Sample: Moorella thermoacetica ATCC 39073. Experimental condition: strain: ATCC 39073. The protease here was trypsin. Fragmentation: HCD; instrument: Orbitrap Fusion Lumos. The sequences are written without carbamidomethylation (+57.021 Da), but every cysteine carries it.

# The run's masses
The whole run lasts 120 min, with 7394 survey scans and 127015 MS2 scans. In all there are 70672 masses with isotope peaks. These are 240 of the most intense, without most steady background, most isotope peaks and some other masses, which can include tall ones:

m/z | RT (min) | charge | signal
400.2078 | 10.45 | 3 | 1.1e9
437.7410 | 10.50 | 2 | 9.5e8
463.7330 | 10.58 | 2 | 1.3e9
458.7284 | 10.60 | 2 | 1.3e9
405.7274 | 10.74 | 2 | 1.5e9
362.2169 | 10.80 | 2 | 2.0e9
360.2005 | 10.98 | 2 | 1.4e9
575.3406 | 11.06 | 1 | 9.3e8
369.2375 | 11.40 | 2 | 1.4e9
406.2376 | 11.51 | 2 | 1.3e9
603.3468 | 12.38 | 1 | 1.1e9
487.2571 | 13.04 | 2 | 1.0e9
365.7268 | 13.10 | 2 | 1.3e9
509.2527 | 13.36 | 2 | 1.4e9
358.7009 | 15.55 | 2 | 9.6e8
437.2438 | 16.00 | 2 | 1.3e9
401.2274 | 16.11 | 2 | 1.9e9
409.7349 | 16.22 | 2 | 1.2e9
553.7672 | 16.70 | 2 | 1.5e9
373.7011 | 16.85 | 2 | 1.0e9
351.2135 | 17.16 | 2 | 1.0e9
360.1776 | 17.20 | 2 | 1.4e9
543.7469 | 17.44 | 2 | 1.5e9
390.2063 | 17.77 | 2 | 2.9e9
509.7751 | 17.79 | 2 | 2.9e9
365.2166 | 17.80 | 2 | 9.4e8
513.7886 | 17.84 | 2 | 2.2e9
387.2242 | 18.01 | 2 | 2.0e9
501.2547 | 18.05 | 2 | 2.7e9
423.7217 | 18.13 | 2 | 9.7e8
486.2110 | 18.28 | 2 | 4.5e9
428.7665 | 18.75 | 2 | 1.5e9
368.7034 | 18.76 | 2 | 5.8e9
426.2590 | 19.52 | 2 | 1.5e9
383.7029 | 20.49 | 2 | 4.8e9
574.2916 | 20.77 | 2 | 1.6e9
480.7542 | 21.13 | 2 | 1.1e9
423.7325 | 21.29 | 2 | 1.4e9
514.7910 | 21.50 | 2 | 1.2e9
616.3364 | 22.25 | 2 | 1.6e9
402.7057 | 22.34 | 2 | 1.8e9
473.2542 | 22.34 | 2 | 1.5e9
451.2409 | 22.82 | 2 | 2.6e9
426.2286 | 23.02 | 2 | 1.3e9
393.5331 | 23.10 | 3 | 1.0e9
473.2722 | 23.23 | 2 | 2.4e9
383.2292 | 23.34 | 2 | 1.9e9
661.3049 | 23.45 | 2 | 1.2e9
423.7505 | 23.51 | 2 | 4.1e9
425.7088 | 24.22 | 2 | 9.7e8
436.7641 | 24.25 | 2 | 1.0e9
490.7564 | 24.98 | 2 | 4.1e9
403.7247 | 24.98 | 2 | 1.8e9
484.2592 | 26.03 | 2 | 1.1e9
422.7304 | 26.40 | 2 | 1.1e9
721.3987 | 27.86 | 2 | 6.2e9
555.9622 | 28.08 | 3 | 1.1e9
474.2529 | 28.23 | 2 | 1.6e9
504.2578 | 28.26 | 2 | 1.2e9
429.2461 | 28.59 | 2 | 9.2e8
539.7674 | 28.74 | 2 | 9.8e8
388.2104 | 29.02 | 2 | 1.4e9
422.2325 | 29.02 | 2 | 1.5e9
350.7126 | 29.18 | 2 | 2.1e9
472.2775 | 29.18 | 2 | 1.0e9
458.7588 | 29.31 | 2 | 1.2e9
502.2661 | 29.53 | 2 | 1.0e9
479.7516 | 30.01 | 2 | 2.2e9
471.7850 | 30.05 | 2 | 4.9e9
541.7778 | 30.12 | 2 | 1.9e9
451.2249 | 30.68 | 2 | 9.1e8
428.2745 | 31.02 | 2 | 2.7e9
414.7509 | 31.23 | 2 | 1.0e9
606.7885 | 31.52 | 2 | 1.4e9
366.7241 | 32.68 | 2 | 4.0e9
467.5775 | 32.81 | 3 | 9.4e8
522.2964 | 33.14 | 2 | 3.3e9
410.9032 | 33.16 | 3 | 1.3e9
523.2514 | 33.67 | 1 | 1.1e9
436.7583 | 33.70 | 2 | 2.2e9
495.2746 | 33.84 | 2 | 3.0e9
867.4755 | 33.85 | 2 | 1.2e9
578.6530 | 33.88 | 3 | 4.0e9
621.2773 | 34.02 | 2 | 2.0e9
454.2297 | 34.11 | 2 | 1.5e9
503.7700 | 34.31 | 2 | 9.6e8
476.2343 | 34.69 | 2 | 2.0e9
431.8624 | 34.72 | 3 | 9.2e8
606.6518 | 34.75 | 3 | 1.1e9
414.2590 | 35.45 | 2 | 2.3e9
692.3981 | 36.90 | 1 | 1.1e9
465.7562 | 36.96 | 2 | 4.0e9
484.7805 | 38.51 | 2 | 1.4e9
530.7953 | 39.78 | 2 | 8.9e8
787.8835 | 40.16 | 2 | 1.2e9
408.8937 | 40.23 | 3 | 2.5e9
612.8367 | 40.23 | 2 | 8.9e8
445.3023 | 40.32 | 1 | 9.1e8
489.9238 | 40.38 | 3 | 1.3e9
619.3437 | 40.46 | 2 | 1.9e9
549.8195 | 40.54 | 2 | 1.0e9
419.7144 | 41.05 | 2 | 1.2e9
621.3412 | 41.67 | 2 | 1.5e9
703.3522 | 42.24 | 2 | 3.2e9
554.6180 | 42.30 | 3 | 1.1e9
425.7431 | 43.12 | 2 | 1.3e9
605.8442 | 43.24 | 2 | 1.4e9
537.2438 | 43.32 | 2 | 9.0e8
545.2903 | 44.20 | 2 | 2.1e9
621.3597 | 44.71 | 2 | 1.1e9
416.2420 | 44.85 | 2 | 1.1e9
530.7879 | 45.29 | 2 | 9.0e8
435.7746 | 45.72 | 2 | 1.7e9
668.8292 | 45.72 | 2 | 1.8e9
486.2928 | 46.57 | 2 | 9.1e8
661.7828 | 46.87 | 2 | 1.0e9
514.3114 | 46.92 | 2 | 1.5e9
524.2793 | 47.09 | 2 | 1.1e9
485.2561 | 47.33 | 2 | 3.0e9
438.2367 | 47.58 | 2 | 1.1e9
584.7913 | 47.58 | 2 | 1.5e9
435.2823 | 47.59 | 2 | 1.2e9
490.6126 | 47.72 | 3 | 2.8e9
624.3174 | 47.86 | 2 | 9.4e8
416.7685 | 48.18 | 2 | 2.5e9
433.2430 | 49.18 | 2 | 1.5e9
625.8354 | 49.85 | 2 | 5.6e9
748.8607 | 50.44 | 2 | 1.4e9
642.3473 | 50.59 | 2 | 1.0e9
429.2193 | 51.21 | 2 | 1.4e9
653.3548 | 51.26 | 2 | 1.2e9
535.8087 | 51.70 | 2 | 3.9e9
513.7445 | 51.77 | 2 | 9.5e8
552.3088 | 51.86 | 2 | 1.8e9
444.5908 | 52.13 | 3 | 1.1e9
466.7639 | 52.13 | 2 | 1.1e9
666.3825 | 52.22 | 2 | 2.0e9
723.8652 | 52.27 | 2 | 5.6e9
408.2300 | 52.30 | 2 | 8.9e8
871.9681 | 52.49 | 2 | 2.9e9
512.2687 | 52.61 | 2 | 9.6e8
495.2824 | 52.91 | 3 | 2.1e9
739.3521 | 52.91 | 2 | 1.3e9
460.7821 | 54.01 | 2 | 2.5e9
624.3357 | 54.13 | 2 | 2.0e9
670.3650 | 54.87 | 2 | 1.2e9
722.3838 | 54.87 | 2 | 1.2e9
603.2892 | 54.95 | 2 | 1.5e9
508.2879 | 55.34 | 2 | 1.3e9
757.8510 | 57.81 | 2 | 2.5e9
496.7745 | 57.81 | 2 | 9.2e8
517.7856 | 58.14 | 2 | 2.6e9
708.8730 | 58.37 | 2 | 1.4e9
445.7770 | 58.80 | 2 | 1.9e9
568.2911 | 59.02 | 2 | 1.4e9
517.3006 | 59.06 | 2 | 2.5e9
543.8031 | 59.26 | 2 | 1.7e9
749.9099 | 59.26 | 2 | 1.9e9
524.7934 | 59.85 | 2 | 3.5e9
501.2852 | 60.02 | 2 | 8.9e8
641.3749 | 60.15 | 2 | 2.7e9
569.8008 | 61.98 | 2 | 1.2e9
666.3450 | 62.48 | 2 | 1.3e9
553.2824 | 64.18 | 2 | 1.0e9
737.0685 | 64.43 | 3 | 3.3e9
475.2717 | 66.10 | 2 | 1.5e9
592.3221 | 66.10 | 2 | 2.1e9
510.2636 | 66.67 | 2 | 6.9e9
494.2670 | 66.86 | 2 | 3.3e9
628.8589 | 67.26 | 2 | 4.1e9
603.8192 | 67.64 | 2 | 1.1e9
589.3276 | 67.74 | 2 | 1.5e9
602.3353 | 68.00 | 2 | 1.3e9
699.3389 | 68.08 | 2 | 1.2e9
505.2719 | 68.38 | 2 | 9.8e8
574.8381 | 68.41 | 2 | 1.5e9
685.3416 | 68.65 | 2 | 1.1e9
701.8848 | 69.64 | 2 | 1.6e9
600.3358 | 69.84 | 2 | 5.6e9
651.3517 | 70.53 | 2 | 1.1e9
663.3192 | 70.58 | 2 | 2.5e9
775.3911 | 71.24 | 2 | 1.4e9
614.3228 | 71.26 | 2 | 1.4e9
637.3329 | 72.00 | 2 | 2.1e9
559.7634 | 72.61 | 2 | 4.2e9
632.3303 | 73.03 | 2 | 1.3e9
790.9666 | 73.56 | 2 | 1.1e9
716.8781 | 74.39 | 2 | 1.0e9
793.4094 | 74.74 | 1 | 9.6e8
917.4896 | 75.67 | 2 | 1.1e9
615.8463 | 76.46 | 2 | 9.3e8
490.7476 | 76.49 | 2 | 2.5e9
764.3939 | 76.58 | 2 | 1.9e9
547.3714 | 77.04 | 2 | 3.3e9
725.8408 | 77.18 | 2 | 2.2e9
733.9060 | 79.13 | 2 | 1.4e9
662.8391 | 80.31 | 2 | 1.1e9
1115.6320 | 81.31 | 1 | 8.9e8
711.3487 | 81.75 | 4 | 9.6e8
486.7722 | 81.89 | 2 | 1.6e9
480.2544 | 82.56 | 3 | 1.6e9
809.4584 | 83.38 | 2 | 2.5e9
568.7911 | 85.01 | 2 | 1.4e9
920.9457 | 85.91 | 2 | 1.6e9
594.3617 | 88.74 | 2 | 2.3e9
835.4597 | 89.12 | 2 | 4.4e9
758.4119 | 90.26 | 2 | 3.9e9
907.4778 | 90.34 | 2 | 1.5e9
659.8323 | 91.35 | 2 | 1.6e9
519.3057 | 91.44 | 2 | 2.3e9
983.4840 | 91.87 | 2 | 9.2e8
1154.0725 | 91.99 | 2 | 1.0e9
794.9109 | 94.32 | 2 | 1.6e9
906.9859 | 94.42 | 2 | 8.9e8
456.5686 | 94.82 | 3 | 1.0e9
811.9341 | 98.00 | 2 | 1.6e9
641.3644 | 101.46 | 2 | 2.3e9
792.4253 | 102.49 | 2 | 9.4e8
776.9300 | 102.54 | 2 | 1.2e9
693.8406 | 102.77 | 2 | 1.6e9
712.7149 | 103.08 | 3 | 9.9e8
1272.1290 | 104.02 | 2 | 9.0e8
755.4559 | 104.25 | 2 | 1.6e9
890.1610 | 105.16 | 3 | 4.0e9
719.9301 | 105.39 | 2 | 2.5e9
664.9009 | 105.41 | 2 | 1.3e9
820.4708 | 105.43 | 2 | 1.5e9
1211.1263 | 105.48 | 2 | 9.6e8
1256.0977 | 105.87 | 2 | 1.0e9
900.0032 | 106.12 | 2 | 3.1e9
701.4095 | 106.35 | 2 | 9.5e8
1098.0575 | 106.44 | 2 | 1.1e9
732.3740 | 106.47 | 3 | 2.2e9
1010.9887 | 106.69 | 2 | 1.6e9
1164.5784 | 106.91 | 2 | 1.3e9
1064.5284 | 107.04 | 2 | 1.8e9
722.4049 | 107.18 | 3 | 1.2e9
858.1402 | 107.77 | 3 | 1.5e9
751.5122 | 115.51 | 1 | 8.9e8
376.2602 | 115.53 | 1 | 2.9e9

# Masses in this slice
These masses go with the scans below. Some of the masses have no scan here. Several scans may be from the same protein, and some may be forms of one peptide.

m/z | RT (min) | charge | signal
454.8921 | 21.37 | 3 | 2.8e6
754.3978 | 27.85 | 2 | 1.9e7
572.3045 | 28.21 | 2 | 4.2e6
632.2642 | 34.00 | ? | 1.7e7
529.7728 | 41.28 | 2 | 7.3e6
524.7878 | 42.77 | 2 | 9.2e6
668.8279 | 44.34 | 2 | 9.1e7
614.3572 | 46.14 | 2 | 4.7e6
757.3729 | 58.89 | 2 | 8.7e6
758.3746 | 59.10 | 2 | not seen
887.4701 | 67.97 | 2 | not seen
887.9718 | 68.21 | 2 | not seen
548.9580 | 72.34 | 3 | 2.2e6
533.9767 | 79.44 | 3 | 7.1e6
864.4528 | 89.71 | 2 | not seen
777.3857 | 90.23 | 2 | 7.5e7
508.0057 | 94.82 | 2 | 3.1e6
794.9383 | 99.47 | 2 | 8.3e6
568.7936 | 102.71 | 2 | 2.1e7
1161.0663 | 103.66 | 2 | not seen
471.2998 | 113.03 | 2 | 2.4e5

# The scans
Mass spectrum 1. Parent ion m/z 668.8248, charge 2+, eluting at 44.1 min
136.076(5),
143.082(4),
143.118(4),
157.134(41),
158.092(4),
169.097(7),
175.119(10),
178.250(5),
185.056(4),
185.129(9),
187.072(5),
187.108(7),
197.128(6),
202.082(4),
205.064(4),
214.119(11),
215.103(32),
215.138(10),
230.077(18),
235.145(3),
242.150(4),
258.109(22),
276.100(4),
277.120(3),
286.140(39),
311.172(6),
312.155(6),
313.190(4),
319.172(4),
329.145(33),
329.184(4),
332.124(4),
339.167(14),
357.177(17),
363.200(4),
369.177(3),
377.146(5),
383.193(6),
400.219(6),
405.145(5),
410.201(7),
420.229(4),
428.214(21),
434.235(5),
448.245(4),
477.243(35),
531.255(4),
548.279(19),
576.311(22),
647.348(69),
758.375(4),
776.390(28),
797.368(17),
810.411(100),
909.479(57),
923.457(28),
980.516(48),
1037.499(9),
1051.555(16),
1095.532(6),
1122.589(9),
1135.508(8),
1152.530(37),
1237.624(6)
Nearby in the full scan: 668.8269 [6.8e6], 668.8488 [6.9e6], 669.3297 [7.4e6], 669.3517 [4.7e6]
Assigned peaks: nothing assigned
Match: no peptide assigned
Part of the spectrum fits: VDAAAVYVNASTR (2+), giving y1 175.119, b2 215.103, b3 286.140, b4 357.177, y3 363.200, b5 428.214, y4 434.235, y5 548.279, y6 647.348, y7 810.411, y8 909.479, y9 980.516, y10 1051.555, y11 1122.589, y12 1237.624

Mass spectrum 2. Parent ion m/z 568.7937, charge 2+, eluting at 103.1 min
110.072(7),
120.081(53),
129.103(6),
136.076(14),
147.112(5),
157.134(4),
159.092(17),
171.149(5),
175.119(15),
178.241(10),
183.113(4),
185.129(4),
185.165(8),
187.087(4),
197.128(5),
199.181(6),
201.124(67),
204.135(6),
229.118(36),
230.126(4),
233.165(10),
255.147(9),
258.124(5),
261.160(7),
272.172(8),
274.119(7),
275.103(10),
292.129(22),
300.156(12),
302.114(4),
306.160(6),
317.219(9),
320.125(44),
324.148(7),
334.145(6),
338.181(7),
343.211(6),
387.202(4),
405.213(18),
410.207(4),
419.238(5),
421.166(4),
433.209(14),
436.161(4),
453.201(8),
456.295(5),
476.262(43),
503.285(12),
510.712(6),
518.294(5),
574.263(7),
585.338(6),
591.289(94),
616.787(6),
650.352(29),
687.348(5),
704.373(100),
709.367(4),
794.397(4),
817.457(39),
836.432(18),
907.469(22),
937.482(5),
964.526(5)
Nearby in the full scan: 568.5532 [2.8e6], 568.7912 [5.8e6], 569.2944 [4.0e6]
Assigned peaks:
- 175.119: y1
- 272.172: y2
- 419.238: y3
- 476.262: y4
- 591.289: y5
- 704.373: y6
- 817.457: y7
- 964.526: y8
- 320.125: b3
- 433.209: b4
- 255.147: y2-NH3
- 574.263: y5-NH3
- 687.348: y6-NH3
- 302.114: b3-H2O
- 292.129: a3
- 405.213: a4
- 233.165: internal FL-CO
- 261.160: internal FL
- 120.081: imm F
Match: DGFLLDGFPR (prob. 99%)
Source protein: Adenylate kinase (adk, A0A1J5NL49, Neomoorella thermoacetica)
Likely also present: DLAWFGELGK (2+), giving y1 147.112, y2 204.135, b2 229.118, b3 300.156, y3 317.219, y5 503.285, y6 650.352, y7 836.432, y8 907.469

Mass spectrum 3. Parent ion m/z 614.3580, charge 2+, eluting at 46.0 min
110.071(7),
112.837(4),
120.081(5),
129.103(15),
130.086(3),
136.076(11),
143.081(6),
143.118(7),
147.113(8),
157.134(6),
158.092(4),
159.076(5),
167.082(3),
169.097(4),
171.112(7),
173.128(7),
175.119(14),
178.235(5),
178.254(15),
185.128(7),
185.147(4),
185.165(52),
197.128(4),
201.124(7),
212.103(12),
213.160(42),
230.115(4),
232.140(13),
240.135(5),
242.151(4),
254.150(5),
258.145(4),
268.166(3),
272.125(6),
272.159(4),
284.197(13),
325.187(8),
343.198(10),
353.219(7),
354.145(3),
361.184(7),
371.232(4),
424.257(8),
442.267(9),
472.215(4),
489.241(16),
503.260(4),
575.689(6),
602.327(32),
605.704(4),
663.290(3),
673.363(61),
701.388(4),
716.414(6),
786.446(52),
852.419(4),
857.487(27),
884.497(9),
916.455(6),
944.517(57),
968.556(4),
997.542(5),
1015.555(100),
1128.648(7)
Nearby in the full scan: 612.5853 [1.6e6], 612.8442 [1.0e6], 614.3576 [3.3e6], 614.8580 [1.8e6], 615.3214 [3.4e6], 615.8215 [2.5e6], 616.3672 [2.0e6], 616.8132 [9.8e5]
Assigned peaks:
- 175.119: y1
- 232.140: y2
- 361.184: y3
- 489.241: y4
- 602.327: y5
- 673.363: y6
- 786.446: y7
- 857.487: y8
- 944.517: y9
- 1015.555: y10
- 1128.648: y11
- 213.160: b2
- 284.197: b3
- 371.232: b4
- 442.267: b5
- 158.092: y1-NH3
- 472.215: y4-NH3
- 997.542: y10-H2O
- 353.219: b4-H2O
- 424.257: b5-H2O
- 185.165: a2
- 157.134: internal LA-CO
- 159.076: internal AS
- 185.128: internal LA
- 212.103: internal ASA-H2O
- 230.115: internal ASA
- 242.151: internal IQ
- 254.150: internal LAS-H2O
- 272.159: internal LAS
- 343.198: internal LASA
Match: VLASAIAIQEGR (prob. 99%)
Source protein: Pyruvate ferredoxin oxidoreductase, gamma subunit (Moth_0376, Q2RLH9)

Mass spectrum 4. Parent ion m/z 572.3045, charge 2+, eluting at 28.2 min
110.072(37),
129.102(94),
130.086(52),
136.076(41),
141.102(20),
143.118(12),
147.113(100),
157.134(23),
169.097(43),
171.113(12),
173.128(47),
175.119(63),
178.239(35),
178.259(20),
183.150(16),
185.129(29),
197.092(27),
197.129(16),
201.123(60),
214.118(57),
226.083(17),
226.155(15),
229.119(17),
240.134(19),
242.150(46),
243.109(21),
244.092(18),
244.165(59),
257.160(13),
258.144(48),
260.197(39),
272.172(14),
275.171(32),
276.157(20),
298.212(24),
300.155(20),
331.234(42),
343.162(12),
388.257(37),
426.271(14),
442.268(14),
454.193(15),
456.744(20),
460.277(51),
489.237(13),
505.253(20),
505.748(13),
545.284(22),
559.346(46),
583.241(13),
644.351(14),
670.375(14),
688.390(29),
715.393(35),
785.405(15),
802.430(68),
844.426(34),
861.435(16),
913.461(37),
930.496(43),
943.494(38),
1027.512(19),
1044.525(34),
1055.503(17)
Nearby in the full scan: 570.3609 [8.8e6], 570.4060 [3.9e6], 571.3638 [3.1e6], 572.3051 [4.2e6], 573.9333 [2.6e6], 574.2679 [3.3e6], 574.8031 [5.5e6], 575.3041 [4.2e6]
Assigned peaks:
- 147.113: y1
- 260.197: y2
- 331.234: y3
- 460.277: y4
- 559.346: y5
- 688.390: y6
- 802.430: y7
- 930.496: y8
- 1044.525: y9
- 214.118: b2
- 129.102: y1-H2O
- 130.086: y1-NH3
- 442.268: y4-H2O
- 670.375: y6-H2O
- 785.405: y7-NH3
- 913.461: y8-NH3
- 456.744: y8-H2O++
- 1027.512: y9-NH3
- 197.092: b2-NH3
- 300.155: internal VEA
- 343.162: internal NEV
Match: VNQNEVEALK (prob. 99%)
Source protein: Threonylcarbamoyladenosine tRNA methylthiotransferase MtaB (Moth_0588, Q2RKX1)

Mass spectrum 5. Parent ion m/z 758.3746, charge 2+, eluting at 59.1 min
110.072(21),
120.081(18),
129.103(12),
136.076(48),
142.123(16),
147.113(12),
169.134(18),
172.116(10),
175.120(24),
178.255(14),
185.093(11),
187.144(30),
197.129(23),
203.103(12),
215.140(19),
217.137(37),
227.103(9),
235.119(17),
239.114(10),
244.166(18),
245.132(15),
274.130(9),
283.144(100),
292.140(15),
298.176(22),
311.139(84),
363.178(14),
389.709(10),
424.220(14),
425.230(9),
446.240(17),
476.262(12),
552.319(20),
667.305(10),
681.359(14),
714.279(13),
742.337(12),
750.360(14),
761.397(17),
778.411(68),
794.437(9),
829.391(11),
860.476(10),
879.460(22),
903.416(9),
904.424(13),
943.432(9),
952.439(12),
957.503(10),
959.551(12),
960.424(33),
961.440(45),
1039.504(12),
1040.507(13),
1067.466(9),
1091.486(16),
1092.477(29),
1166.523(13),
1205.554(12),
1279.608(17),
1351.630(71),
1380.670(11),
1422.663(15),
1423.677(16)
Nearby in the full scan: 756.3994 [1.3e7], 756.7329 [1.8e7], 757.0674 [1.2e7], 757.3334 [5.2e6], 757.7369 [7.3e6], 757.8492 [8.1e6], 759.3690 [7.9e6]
Assigned peaks:
- 147.113: y1
- 244.166: y2
- 1039.504: y9
- 245.132: b2
- 129.103: y1-H2O
- 961.440: b9-H2O
- 217.137: a2
- 120.081: imm F
- 136.076: imm Y
- 1040.507: y9 isotope
Match: MLTESQFAAQYPK isolated at M+2 (prob. 30%)
Source protein: DNA-directed RNA polymerase subunit omega (rpoZ, Q2RK30), if the peptide is right

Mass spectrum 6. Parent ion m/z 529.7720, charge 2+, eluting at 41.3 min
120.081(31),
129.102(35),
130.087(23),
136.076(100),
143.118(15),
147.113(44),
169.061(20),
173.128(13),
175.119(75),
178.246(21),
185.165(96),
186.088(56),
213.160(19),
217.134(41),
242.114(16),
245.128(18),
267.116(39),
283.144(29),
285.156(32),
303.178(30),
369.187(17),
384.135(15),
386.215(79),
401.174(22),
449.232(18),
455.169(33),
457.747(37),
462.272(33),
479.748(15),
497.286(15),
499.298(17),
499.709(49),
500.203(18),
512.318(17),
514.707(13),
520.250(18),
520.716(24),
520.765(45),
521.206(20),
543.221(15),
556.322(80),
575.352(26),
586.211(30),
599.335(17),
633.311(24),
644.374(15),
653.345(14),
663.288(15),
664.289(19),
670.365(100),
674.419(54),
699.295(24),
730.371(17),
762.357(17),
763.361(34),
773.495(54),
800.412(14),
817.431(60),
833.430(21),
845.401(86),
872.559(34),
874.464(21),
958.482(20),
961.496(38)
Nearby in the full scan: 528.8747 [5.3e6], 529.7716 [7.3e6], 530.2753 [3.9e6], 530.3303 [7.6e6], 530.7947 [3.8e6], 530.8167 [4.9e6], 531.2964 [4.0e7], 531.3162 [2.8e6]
Assigned peaks:
- 147.113: y1
- 633.311: y5
- 833.430: y7
- 129.102: y1-H2O
- 130.087: y1-NH3
- 285.156: a3
- 520.765: prec-H2O++
Match: QPSLDELEK (prob. 55%)
Source protein: DNA-directed RNA polymerase subunit omega (rpoZ, Q2RK30), if the peptide is right

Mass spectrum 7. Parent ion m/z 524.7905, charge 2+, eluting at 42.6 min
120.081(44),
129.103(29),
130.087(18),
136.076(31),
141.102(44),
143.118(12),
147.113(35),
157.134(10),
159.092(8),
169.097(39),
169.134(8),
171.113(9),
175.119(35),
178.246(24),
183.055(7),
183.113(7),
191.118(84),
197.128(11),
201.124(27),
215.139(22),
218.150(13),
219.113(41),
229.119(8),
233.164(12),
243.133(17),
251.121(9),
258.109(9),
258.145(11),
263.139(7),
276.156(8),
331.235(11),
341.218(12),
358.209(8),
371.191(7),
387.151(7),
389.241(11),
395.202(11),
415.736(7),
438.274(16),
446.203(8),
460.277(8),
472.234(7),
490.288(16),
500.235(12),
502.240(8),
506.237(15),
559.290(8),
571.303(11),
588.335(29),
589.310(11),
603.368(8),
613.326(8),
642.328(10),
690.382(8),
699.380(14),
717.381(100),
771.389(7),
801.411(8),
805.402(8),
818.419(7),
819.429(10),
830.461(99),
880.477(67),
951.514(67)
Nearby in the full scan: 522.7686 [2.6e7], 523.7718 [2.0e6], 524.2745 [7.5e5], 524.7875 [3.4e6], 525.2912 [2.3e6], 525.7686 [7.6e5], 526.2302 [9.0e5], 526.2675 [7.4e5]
Assigned peaks:
- 147.113: y1
- 218.150: y2
- 331.235: y3
- 460.277: y4
- 588.335: y5
- 717.381: y6
- 830.461: y7
- 415.736: y7++
- 219.113: b2
- 129.103: y1-H2O
- 130.087: y1-NH3
- 201.124: y2-NH3
- 191.118: a2
- 215.139: internal IE-CO
- 243.133: internal IE
- 258.109: internal EQ
- 371.191: internal IEQ
- 387.151: internal EQE
- 500.235: internal IEQE
- 120.081: imm F
Match: AFIEQEIAK (prob. 99%)
Source protein: Glycine cleavage system H protein (gcvH, Q2RLC0)

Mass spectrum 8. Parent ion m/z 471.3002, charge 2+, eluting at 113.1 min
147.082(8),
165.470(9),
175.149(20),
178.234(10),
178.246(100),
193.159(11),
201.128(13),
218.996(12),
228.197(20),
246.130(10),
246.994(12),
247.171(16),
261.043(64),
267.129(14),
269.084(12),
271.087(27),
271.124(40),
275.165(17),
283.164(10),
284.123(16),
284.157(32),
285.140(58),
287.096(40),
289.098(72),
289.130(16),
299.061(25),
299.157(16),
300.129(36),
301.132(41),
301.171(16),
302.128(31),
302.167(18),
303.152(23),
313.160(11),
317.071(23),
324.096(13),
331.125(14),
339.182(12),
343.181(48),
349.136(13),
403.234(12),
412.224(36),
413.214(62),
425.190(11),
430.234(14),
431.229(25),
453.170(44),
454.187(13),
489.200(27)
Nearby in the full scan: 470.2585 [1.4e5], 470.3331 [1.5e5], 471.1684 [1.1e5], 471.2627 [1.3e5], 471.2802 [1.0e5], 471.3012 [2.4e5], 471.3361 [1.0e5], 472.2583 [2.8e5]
Assigned peaks: nothing assigned
Match: none found

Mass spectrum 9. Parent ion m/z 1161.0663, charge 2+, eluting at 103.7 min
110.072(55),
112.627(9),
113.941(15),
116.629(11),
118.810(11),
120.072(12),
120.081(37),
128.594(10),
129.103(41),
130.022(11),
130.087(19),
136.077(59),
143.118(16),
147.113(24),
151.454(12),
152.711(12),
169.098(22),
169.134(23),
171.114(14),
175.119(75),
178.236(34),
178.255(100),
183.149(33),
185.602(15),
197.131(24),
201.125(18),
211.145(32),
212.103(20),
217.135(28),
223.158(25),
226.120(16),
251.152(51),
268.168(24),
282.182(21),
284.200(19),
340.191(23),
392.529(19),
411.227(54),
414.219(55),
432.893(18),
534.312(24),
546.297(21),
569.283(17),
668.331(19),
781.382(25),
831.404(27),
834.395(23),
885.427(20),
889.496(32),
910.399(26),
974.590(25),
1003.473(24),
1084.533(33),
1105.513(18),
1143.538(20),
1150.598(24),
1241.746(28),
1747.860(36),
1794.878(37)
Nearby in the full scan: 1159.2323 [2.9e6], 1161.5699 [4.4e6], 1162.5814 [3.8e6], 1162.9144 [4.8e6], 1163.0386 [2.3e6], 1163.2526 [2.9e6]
Assigned peaks:
- 147.113: y1
- 668.331: y6
- 831.404: y7
- 1084.533: y10
- 1747.860: y16
- 169.098: b2
- 282.182: b3
- 411.227: b4
- 129.103: y1-H2O
- 130.087: y1-NH3
- 340.191: internal PIE
- 120.081: imm F
- 136.077: imm Y
Match: APIEYPFSQGFGPVYYADATK (prob. 85%)
Source protein: Pyruvate ferredoxin oxidoreductase, gamma subunit (Moth_0376, Q2RLH9)

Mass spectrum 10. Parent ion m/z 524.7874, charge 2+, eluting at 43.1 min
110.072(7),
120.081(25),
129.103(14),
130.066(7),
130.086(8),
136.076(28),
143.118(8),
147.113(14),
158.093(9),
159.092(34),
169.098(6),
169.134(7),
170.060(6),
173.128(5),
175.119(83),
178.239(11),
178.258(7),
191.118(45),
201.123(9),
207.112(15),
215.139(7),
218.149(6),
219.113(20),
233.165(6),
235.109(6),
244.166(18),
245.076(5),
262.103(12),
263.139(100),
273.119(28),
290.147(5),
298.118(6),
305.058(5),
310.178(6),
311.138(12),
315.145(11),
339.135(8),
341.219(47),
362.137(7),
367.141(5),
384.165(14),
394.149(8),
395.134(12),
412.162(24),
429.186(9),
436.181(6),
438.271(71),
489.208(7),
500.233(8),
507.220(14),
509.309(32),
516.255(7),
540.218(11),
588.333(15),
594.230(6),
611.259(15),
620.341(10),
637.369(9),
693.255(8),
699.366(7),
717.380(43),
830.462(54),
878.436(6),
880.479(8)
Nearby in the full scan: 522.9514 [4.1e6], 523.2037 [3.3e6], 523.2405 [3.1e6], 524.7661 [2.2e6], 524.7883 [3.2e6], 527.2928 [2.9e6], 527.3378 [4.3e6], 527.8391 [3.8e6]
Same precursor as scan 7 and at about the same time. Recurring here: that scan's b2, y1, y2, y5, y6 and y7.
Assigned peaks:
- 147.113: y1
- 218.149: y2
- 588.333: y5
- 717.380: y6
- 830.462: y7
- 219.113: b2
- 129.103: y1-H2O
- 130.086: y1-NH3
- 201.123: y2-NH3
- 699.366: y6-H2O
- 191.118: a2
- 500.233: internal IEQE
- 120.081: imm F
Match: AFIEQEIAK (prob. 99%)
Source protein: Glycine cleavage system H protein (gcvH, Q2RLC0)

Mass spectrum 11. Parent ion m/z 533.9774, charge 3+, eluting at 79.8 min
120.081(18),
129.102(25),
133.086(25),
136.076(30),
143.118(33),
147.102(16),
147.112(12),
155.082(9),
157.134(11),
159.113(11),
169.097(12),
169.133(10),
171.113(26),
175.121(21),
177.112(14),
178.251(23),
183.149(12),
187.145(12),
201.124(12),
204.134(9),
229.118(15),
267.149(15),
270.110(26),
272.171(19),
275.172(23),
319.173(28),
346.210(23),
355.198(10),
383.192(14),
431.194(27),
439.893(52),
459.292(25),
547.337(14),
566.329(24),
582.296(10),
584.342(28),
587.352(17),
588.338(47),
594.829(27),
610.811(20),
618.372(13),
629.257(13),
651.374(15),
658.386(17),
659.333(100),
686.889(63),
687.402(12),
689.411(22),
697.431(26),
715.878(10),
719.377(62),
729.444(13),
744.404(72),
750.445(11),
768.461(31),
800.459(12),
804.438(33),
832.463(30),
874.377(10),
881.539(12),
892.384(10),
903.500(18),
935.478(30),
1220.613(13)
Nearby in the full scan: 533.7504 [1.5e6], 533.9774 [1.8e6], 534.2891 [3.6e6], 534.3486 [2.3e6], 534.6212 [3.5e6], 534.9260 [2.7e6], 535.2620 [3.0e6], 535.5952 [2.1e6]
Assigned peaks:
- 147.112: y1
- 204.134: y2
- 275.172: y3
- 346.210: y4
- 459.292: y5
- 588.338: y6
- 719.377: y7
- 832.463: y8
- 903.500: y9
- 584.342: b6
- 697.431: b7
- 768.461: b8
- 881.539: b9
- 129.102: y1-H2O
- 566.329: b6-H2O
- 750.445: b8-H2O
- 800.459: prec++
Match: GTKPVTIALMEIAAGK (prob. 99%)
Source protein: DNA-directed RNA polymerase subunit omega (rpoZ, Q2RK30)
Likely also present: AVIPGDLMDAAFKPR (3+), giving b2 171.113, y1 175.121, y2 272.171, y4 547.337, y5 618.372, y6 689.411, y7 804.438, y8 935.478, y11 1220.613

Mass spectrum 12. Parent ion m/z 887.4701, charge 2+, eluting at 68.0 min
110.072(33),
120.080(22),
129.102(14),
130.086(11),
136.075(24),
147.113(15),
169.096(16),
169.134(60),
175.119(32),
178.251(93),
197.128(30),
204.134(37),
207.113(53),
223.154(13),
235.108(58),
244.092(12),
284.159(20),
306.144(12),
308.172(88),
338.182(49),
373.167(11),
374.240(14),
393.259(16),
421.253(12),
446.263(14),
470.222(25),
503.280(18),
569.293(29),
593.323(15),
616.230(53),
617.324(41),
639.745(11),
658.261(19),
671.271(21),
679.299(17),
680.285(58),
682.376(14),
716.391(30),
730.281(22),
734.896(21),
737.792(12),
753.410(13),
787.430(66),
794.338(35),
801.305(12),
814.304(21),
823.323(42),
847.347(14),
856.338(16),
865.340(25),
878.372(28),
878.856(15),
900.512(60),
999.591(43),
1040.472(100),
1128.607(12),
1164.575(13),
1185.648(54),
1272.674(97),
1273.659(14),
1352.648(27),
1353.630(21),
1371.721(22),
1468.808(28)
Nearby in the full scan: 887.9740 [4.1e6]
Assigned peaks:
- 147.113: y1
- 374.240: y3
- 503.280: y4
- 617.324: y5
- 716.391: y6
- 787.430: y7
- 900.512: y8
- 999.591: y9
- 1128.607: y10
- 1185.648: y11
- 593.323: y11++
- 1272.674: y12
- 1371.721: y13
- 1468.808: y14
- 734.896: y14++
- 235.108: b2
- 306.144: b3
- 129.102: y1-H2O
- 130.086: y1-NH3
- 207.113: a2
- 284.159: internal PVS
- 470.222: internal PVSGE
- 569.293: internal PVSGEV
- 136.075: imm Y
Match: AYAPVSGEVIAVNENLK (prob. 99%)
Source protein: Glycine cleavage system H protein (gcvH, Q2RLC0)

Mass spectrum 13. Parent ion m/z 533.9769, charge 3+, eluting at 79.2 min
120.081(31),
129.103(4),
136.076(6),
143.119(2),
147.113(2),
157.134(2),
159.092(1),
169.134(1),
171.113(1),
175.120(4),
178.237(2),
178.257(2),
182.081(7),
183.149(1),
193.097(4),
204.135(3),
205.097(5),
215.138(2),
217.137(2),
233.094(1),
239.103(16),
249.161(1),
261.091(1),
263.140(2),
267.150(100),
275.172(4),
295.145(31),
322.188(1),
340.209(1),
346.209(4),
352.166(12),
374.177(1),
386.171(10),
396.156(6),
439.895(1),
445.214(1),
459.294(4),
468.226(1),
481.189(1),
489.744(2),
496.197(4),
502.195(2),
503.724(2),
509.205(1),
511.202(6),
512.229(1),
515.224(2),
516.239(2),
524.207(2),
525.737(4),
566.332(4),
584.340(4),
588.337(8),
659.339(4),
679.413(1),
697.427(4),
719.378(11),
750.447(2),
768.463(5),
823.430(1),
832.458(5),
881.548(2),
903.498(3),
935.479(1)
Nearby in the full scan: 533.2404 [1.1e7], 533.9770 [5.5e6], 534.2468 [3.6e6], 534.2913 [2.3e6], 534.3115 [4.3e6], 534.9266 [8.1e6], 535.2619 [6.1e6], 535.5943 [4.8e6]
The same precursor as scan 11. The peaks in common include that scan's y2, y3, y4, y5, y6, y7, y8 and y9.
Assigned peaks:
- 147.113: y1
- 204.135: y2
- 275.172: y3
- 346.209: y4
- 459.294: y5
- 588.337: y6
- 719.378: y7
- 832.458: y8
- 903.498: y9
- 584.340: b6
- 697.427: b7
- 768.463: b8
- 881.548: b9
- 129.103: y1-H2O
- 566.332: b6-H2O
- 679.413: b7-H2O
- 340.209: b7-H2O++
- 750.447: b8-H2O
Match: GTKPVTIALMEIAAGK (prob. 99%)
Source protein: DNA-directed RNA polymerase subunit omega (rpoZ, Q2RK30)

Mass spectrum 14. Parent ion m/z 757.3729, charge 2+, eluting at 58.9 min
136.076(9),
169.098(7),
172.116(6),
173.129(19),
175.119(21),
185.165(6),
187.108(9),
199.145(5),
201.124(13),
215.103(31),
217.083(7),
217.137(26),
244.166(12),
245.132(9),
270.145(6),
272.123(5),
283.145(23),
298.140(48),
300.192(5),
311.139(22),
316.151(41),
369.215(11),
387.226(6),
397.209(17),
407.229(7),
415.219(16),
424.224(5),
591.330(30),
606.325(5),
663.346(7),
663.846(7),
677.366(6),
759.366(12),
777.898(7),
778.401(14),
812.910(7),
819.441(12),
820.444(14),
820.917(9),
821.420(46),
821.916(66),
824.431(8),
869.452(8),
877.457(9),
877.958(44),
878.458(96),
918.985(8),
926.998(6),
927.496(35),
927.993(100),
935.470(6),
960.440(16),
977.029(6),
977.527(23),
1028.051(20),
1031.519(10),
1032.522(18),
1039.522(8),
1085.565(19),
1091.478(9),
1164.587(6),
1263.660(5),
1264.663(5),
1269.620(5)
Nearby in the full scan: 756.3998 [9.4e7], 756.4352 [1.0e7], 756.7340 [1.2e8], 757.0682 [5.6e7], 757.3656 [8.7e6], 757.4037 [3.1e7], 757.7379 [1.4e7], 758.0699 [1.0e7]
Assigned peaks:
- 244.166: y2
- 407.229: y3
- 606.325: y5
- 677.366: y6
- 824.431: y7
- 1039.522: y9
- 1269.620: y11
- 245.132: b2
- 935.470: y8-NH3
- 217.137: a2
- 136.076: imm Y
Match: MLTESQFAAQYPK (prob. 90%)
Source protein: DNA-directed RNA polymerase subunit omega (rpoZ, Q2RK30)
Likely also present: VDTVVISTQHRPDIDMATLR (3+), giving y1 175.119, b2 215.103, b3 316.151, b4 415.219, y5 591.330, y7 819.441, y9 1031.519

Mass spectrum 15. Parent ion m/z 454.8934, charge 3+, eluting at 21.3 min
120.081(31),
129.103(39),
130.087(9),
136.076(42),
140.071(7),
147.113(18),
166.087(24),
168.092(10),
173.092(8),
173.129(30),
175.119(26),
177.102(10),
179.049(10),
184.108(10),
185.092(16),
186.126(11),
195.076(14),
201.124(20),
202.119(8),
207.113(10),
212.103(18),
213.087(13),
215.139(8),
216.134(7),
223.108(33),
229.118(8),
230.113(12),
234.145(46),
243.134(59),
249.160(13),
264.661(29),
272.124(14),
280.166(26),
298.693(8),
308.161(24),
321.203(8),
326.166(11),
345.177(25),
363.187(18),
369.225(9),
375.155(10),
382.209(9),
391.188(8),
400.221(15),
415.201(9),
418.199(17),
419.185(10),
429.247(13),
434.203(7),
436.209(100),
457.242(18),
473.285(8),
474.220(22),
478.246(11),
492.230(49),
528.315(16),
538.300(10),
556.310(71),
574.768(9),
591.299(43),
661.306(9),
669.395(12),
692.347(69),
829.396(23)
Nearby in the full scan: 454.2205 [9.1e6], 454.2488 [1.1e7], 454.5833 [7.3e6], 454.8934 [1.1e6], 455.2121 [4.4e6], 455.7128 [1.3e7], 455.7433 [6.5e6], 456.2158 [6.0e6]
Assigned peaks:
- 175.119: y1
- 661.306: y5
- 829.396: y7
- 415.201: y7++
- 434.203: b4
- 207.113: a2
- 136.076: imm Y
Match: YAQAVPAYGHER isolated at M+1 (prob. 40%)
Source protein: Pyruvate ferredoxin oxidoreductase, gamma subunit (Moth_0376, Q2RLH9), if the peptide is right

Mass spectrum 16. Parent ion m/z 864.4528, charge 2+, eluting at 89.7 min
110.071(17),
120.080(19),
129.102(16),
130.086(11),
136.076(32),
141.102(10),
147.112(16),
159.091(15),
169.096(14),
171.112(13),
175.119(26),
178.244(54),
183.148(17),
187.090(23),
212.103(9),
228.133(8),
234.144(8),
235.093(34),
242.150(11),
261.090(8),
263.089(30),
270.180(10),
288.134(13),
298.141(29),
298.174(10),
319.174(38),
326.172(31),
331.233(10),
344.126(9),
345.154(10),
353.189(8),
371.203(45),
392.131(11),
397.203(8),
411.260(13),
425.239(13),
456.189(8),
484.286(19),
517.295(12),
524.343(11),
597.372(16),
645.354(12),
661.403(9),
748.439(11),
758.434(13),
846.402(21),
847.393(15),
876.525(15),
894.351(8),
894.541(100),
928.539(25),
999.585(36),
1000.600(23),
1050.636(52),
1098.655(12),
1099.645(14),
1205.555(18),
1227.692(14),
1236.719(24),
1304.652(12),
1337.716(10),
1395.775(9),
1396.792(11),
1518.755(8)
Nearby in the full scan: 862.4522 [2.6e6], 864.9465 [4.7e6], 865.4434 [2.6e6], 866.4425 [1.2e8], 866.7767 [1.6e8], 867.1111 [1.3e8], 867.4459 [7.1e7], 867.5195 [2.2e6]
Assigned peaks:
- 147.112: y1
- 331.233: y3
- 517.295: y5
- 645.354: y6
- 758.434: y7
- 928.539: y9
- 999.585: y10
- 1098.655: y11
- 1227.692: y12
- 1395.775: y14
- 129.102: y1-H2O
- 130.086: y1-NH3
Match: MSNPAEVAGLLQGEALK (prob. 90%)
Source protein: Glycine cleavage system H protein (gcvH, Q2RLC0)

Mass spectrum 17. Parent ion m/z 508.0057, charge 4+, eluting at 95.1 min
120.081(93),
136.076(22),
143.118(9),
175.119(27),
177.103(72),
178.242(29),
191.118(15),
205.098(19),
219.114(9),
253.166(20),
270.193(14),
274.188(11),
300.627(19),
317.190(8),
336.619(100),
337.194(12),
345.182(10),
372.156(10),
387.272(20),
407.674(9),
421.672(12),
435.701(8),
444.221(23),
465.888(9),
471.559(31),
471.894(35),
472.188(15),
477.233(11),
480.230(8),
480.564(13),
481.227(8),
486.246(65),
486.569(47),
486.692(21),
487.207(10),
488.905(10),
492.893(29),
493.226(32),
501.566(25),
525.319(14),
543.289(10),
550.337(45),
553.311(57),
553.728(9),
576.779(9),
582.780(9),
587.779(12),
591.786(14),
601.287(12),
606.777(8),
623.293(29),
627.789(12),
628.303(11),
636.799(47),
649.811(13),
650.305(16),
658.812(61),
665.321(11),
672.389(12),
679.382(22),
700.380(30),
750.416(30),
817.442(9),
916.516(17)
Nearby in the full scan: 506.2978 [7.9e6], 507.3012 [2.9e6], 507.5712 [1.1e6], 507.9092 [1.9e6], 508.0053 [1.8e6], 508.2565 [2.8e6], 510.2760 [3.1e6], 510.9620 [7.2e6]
Assigned peaks: nothing assigned
Match: no reliable match

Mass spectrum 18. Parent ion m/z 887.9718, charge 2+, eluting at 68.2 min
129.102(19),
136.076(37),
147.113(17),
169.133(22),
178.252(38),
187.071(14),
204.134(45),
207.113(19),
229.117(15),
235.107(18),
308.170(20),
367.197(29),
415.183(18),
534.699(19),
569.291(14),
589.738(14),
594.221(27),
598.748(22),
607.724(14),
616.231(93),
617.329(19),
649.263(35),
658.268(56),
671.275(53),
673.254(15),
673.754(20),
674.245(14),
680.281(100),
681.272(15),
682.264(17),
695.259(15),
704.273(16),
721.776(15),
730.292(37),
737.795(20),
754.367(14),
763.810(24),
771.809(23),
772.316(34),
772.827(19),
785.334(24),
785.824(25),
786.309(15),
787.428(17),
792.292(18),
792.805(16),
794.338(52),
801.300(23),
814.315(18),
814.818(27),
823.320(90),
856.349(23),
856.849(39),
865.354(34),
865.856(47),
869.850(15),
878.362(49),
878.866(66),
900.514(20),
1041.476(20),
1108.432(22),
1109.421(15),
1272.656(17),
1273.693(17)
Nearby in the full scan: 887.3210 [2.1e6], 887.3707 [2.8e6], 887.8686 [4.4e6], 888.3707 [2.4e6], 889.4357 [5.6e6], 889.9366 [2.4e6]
Assigned peaks:
- 147.113: y1
- 617.329: y5
- 787.428: y7
- 900.514: y8
- 1272.656: y12
- 235.107: b2
- 129.102: y1-H2O
- 207.113: a2
- 136.076: imm Y
Match: AYAPVSGEVIAVNENLK isolated at M+1 (prob. 70%)
Source protein: Glycine cleavage system H protein (gcvH, Q2RLC0), if the peptide is right

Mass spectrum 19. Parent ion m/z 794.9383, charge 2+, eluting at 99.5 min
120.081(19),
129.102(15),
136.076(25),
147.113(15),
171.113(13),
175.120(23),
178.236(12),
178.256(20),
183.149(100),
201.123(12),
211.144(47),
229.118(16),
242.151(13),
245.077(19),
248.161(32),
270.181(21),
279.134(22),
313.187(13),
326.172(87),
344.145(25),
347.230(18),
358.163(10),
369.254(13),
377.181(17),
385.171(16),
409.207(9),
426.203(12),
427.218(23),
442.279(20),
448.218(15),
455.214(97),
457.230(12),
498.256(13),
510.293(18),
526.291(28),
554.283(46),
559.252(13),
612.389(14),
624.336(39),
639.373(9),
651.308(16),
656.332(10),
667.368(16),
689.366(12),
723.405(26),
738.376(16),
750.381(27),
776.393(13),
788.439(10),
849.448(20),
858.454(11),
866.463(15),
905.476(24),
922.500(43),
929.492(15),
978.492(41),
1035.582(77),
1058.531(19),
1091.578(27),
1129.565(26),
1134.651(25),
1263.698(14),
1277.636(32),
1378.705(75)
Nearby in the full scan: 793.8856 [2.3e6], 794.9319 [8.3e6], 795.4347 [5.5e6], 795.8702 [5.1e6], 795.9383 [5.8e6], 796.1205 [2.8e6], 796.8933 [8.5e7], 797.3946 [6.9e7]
Assigned peaks: nothing assigned
Match: unassigned
Part of the spectrum fits: LPTGEIEVVAEEFR (2+), giving y1 175.120, b2 211.144, b5 498.256, y5 651.308, y6 750.381, y7 849.448, y8 978.492, y9 1091.578, y11 1277.636

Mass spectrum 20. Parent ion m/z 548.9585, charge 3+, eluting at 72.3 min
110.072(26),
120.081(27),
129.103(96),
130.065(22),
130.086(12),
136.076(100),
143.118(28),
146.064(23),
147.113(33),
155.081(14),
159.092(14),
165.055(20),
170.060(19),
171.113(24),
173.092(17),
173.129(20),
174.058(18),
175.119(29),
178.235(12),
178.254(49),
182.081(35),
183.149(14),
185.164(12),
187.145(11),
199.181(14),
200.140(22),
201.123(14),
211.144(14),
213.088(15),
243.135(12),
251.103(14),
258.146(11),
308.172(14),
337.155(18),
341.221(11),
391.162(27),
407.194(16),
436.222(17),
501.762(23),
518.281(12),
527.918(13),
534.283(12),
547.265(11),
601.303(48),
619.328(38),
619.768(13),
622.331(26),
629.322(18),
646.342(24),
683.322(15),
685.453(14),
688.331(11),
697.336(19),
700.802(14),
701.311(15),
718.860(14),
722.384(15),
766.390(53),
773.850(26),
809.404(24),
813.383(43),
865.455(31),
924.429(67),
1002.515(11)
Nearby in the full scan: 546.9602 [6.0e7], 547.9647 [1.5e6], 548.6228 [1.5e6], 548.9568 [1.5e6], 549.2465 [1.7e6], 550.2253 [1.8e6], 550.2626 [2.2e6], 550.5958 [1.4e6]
Assigned peaks:
- 175.119: y1
- 619.328: y5
- 766.390: y6
- 865.455: y7
- 1002.515: y8
- 501.762: y8++
- 622.331: y11++
- 722.384: y13++
- 601.303: y5-H2O
- 173.092: a2
- 308.172: internal GIH
- 110.072: imm H
- 120.081: imm F
- 136.076: imm Y
Match: EASLAGIHVFPYSPR isolated at M+1 (prob. 99%)
Source protein: Threonylcarbamoyladenosine tRNA methylthiotransferase MtaB (Moth_0588, Q2RKX1)

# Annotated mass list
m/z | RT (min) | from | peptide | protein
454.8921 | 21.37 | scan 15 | YAQAVPAYGHER isolated at M+1 (only a guess) | Pyruvate ferredoxin oxidoreductase, gamma subunit (Q2RLH9), if the peptide is right
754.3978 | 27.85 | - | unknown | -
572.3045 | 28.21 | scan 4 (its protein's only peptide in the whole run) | VNQNEVEALK | Threonylcarbamoyladenosine tRNA methylthiotransferase MtaB (Q2RKX1) (rests on one peptide)
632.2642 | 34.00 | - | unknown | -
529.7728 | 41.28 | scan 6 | QPSLDELEK (uncertain) | rpoZ, if the peptide is right
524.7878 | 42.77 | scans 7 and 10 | AFIEQEIAK | gcvH
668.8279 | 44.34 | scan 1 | unknown | -
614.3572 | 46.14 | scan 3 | VLASAIAIQEGR | Pyruvate ferredoxin oxidoreductase, gamma subunit (Q2RLH9)
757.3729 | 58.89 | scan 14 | MLTESQFAAQYPK | rpoZ
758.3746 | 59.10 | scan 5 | MLTESQFAAQYPK isolated at M+2 (only a guess) | rpoZ, if the peptide is right
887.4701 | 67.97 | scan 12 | AYAPVSGEVIAVNENLK | gcvH
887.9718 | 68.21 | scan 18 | AYAPVSGEVIAVNENLK isolated at M+1 (uncertain) | gcvH, if the peptide is right
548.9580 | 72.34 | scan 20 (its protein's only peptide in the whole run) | EASLAGIHVFPYSPR isolated at M+1 | Threonylcarbamoyladenosine tRNA methylthiotransferase MtaB (Q2RKX1) (rests on one peptide)
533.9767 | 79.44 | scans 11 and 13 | GTKPVTIALMEIAAGK | rpoZ
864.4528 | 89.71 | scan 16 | MSNPAEVAGLLQGEALK | gcvH
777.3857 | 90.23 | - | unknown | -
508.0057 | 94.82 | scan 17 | unknown | -
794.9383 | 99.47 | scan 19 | unknown | -
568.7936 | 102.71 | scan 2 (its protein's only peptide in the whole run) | DGFLLDGFPR | adk (rests on one peptide)
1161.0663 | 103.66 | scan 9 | APIEYPFSQGFGPVYYADATK | Pyruvate ferredoxin oxidoreductase, gamma subunit (Q2RLH9)
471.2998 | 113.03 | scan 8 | unknown | -

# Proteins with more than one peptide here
- Scans 3 and 9: 2 peptides of Pyruvate ferredoxin oxidoreductase, gamma subunit (Moth_0376, Q2RLH9). These scans cover residues 20-31 and 102-122 of its 182 residues. Scan 15 may belong here too.
- Scans 4 and 20: 2 peptides of Threonylcarbamoyladenosine tRNA methylthiotransferase MtaB (Moth_0588, Q2RKX1). These scans cover residues 15-24 and 322-336 of its 450 residues.
- Scans 7, 10, 12 and 16: 3 peptides of Glycine cleavage system H protein (gcvH, Q2RLC0). These scans cover residues 73-89 and 110-135 of its 138 residues. Scan 18 may belong here too.
- Scans 11, 13 and 14: 2 peptides of DNA-directed RNA polymerase subunit omega (rpoZ, Q2RK30). These scans cover residues 29-57 of its 67 residues. Scans 5 and 6 may belong here too.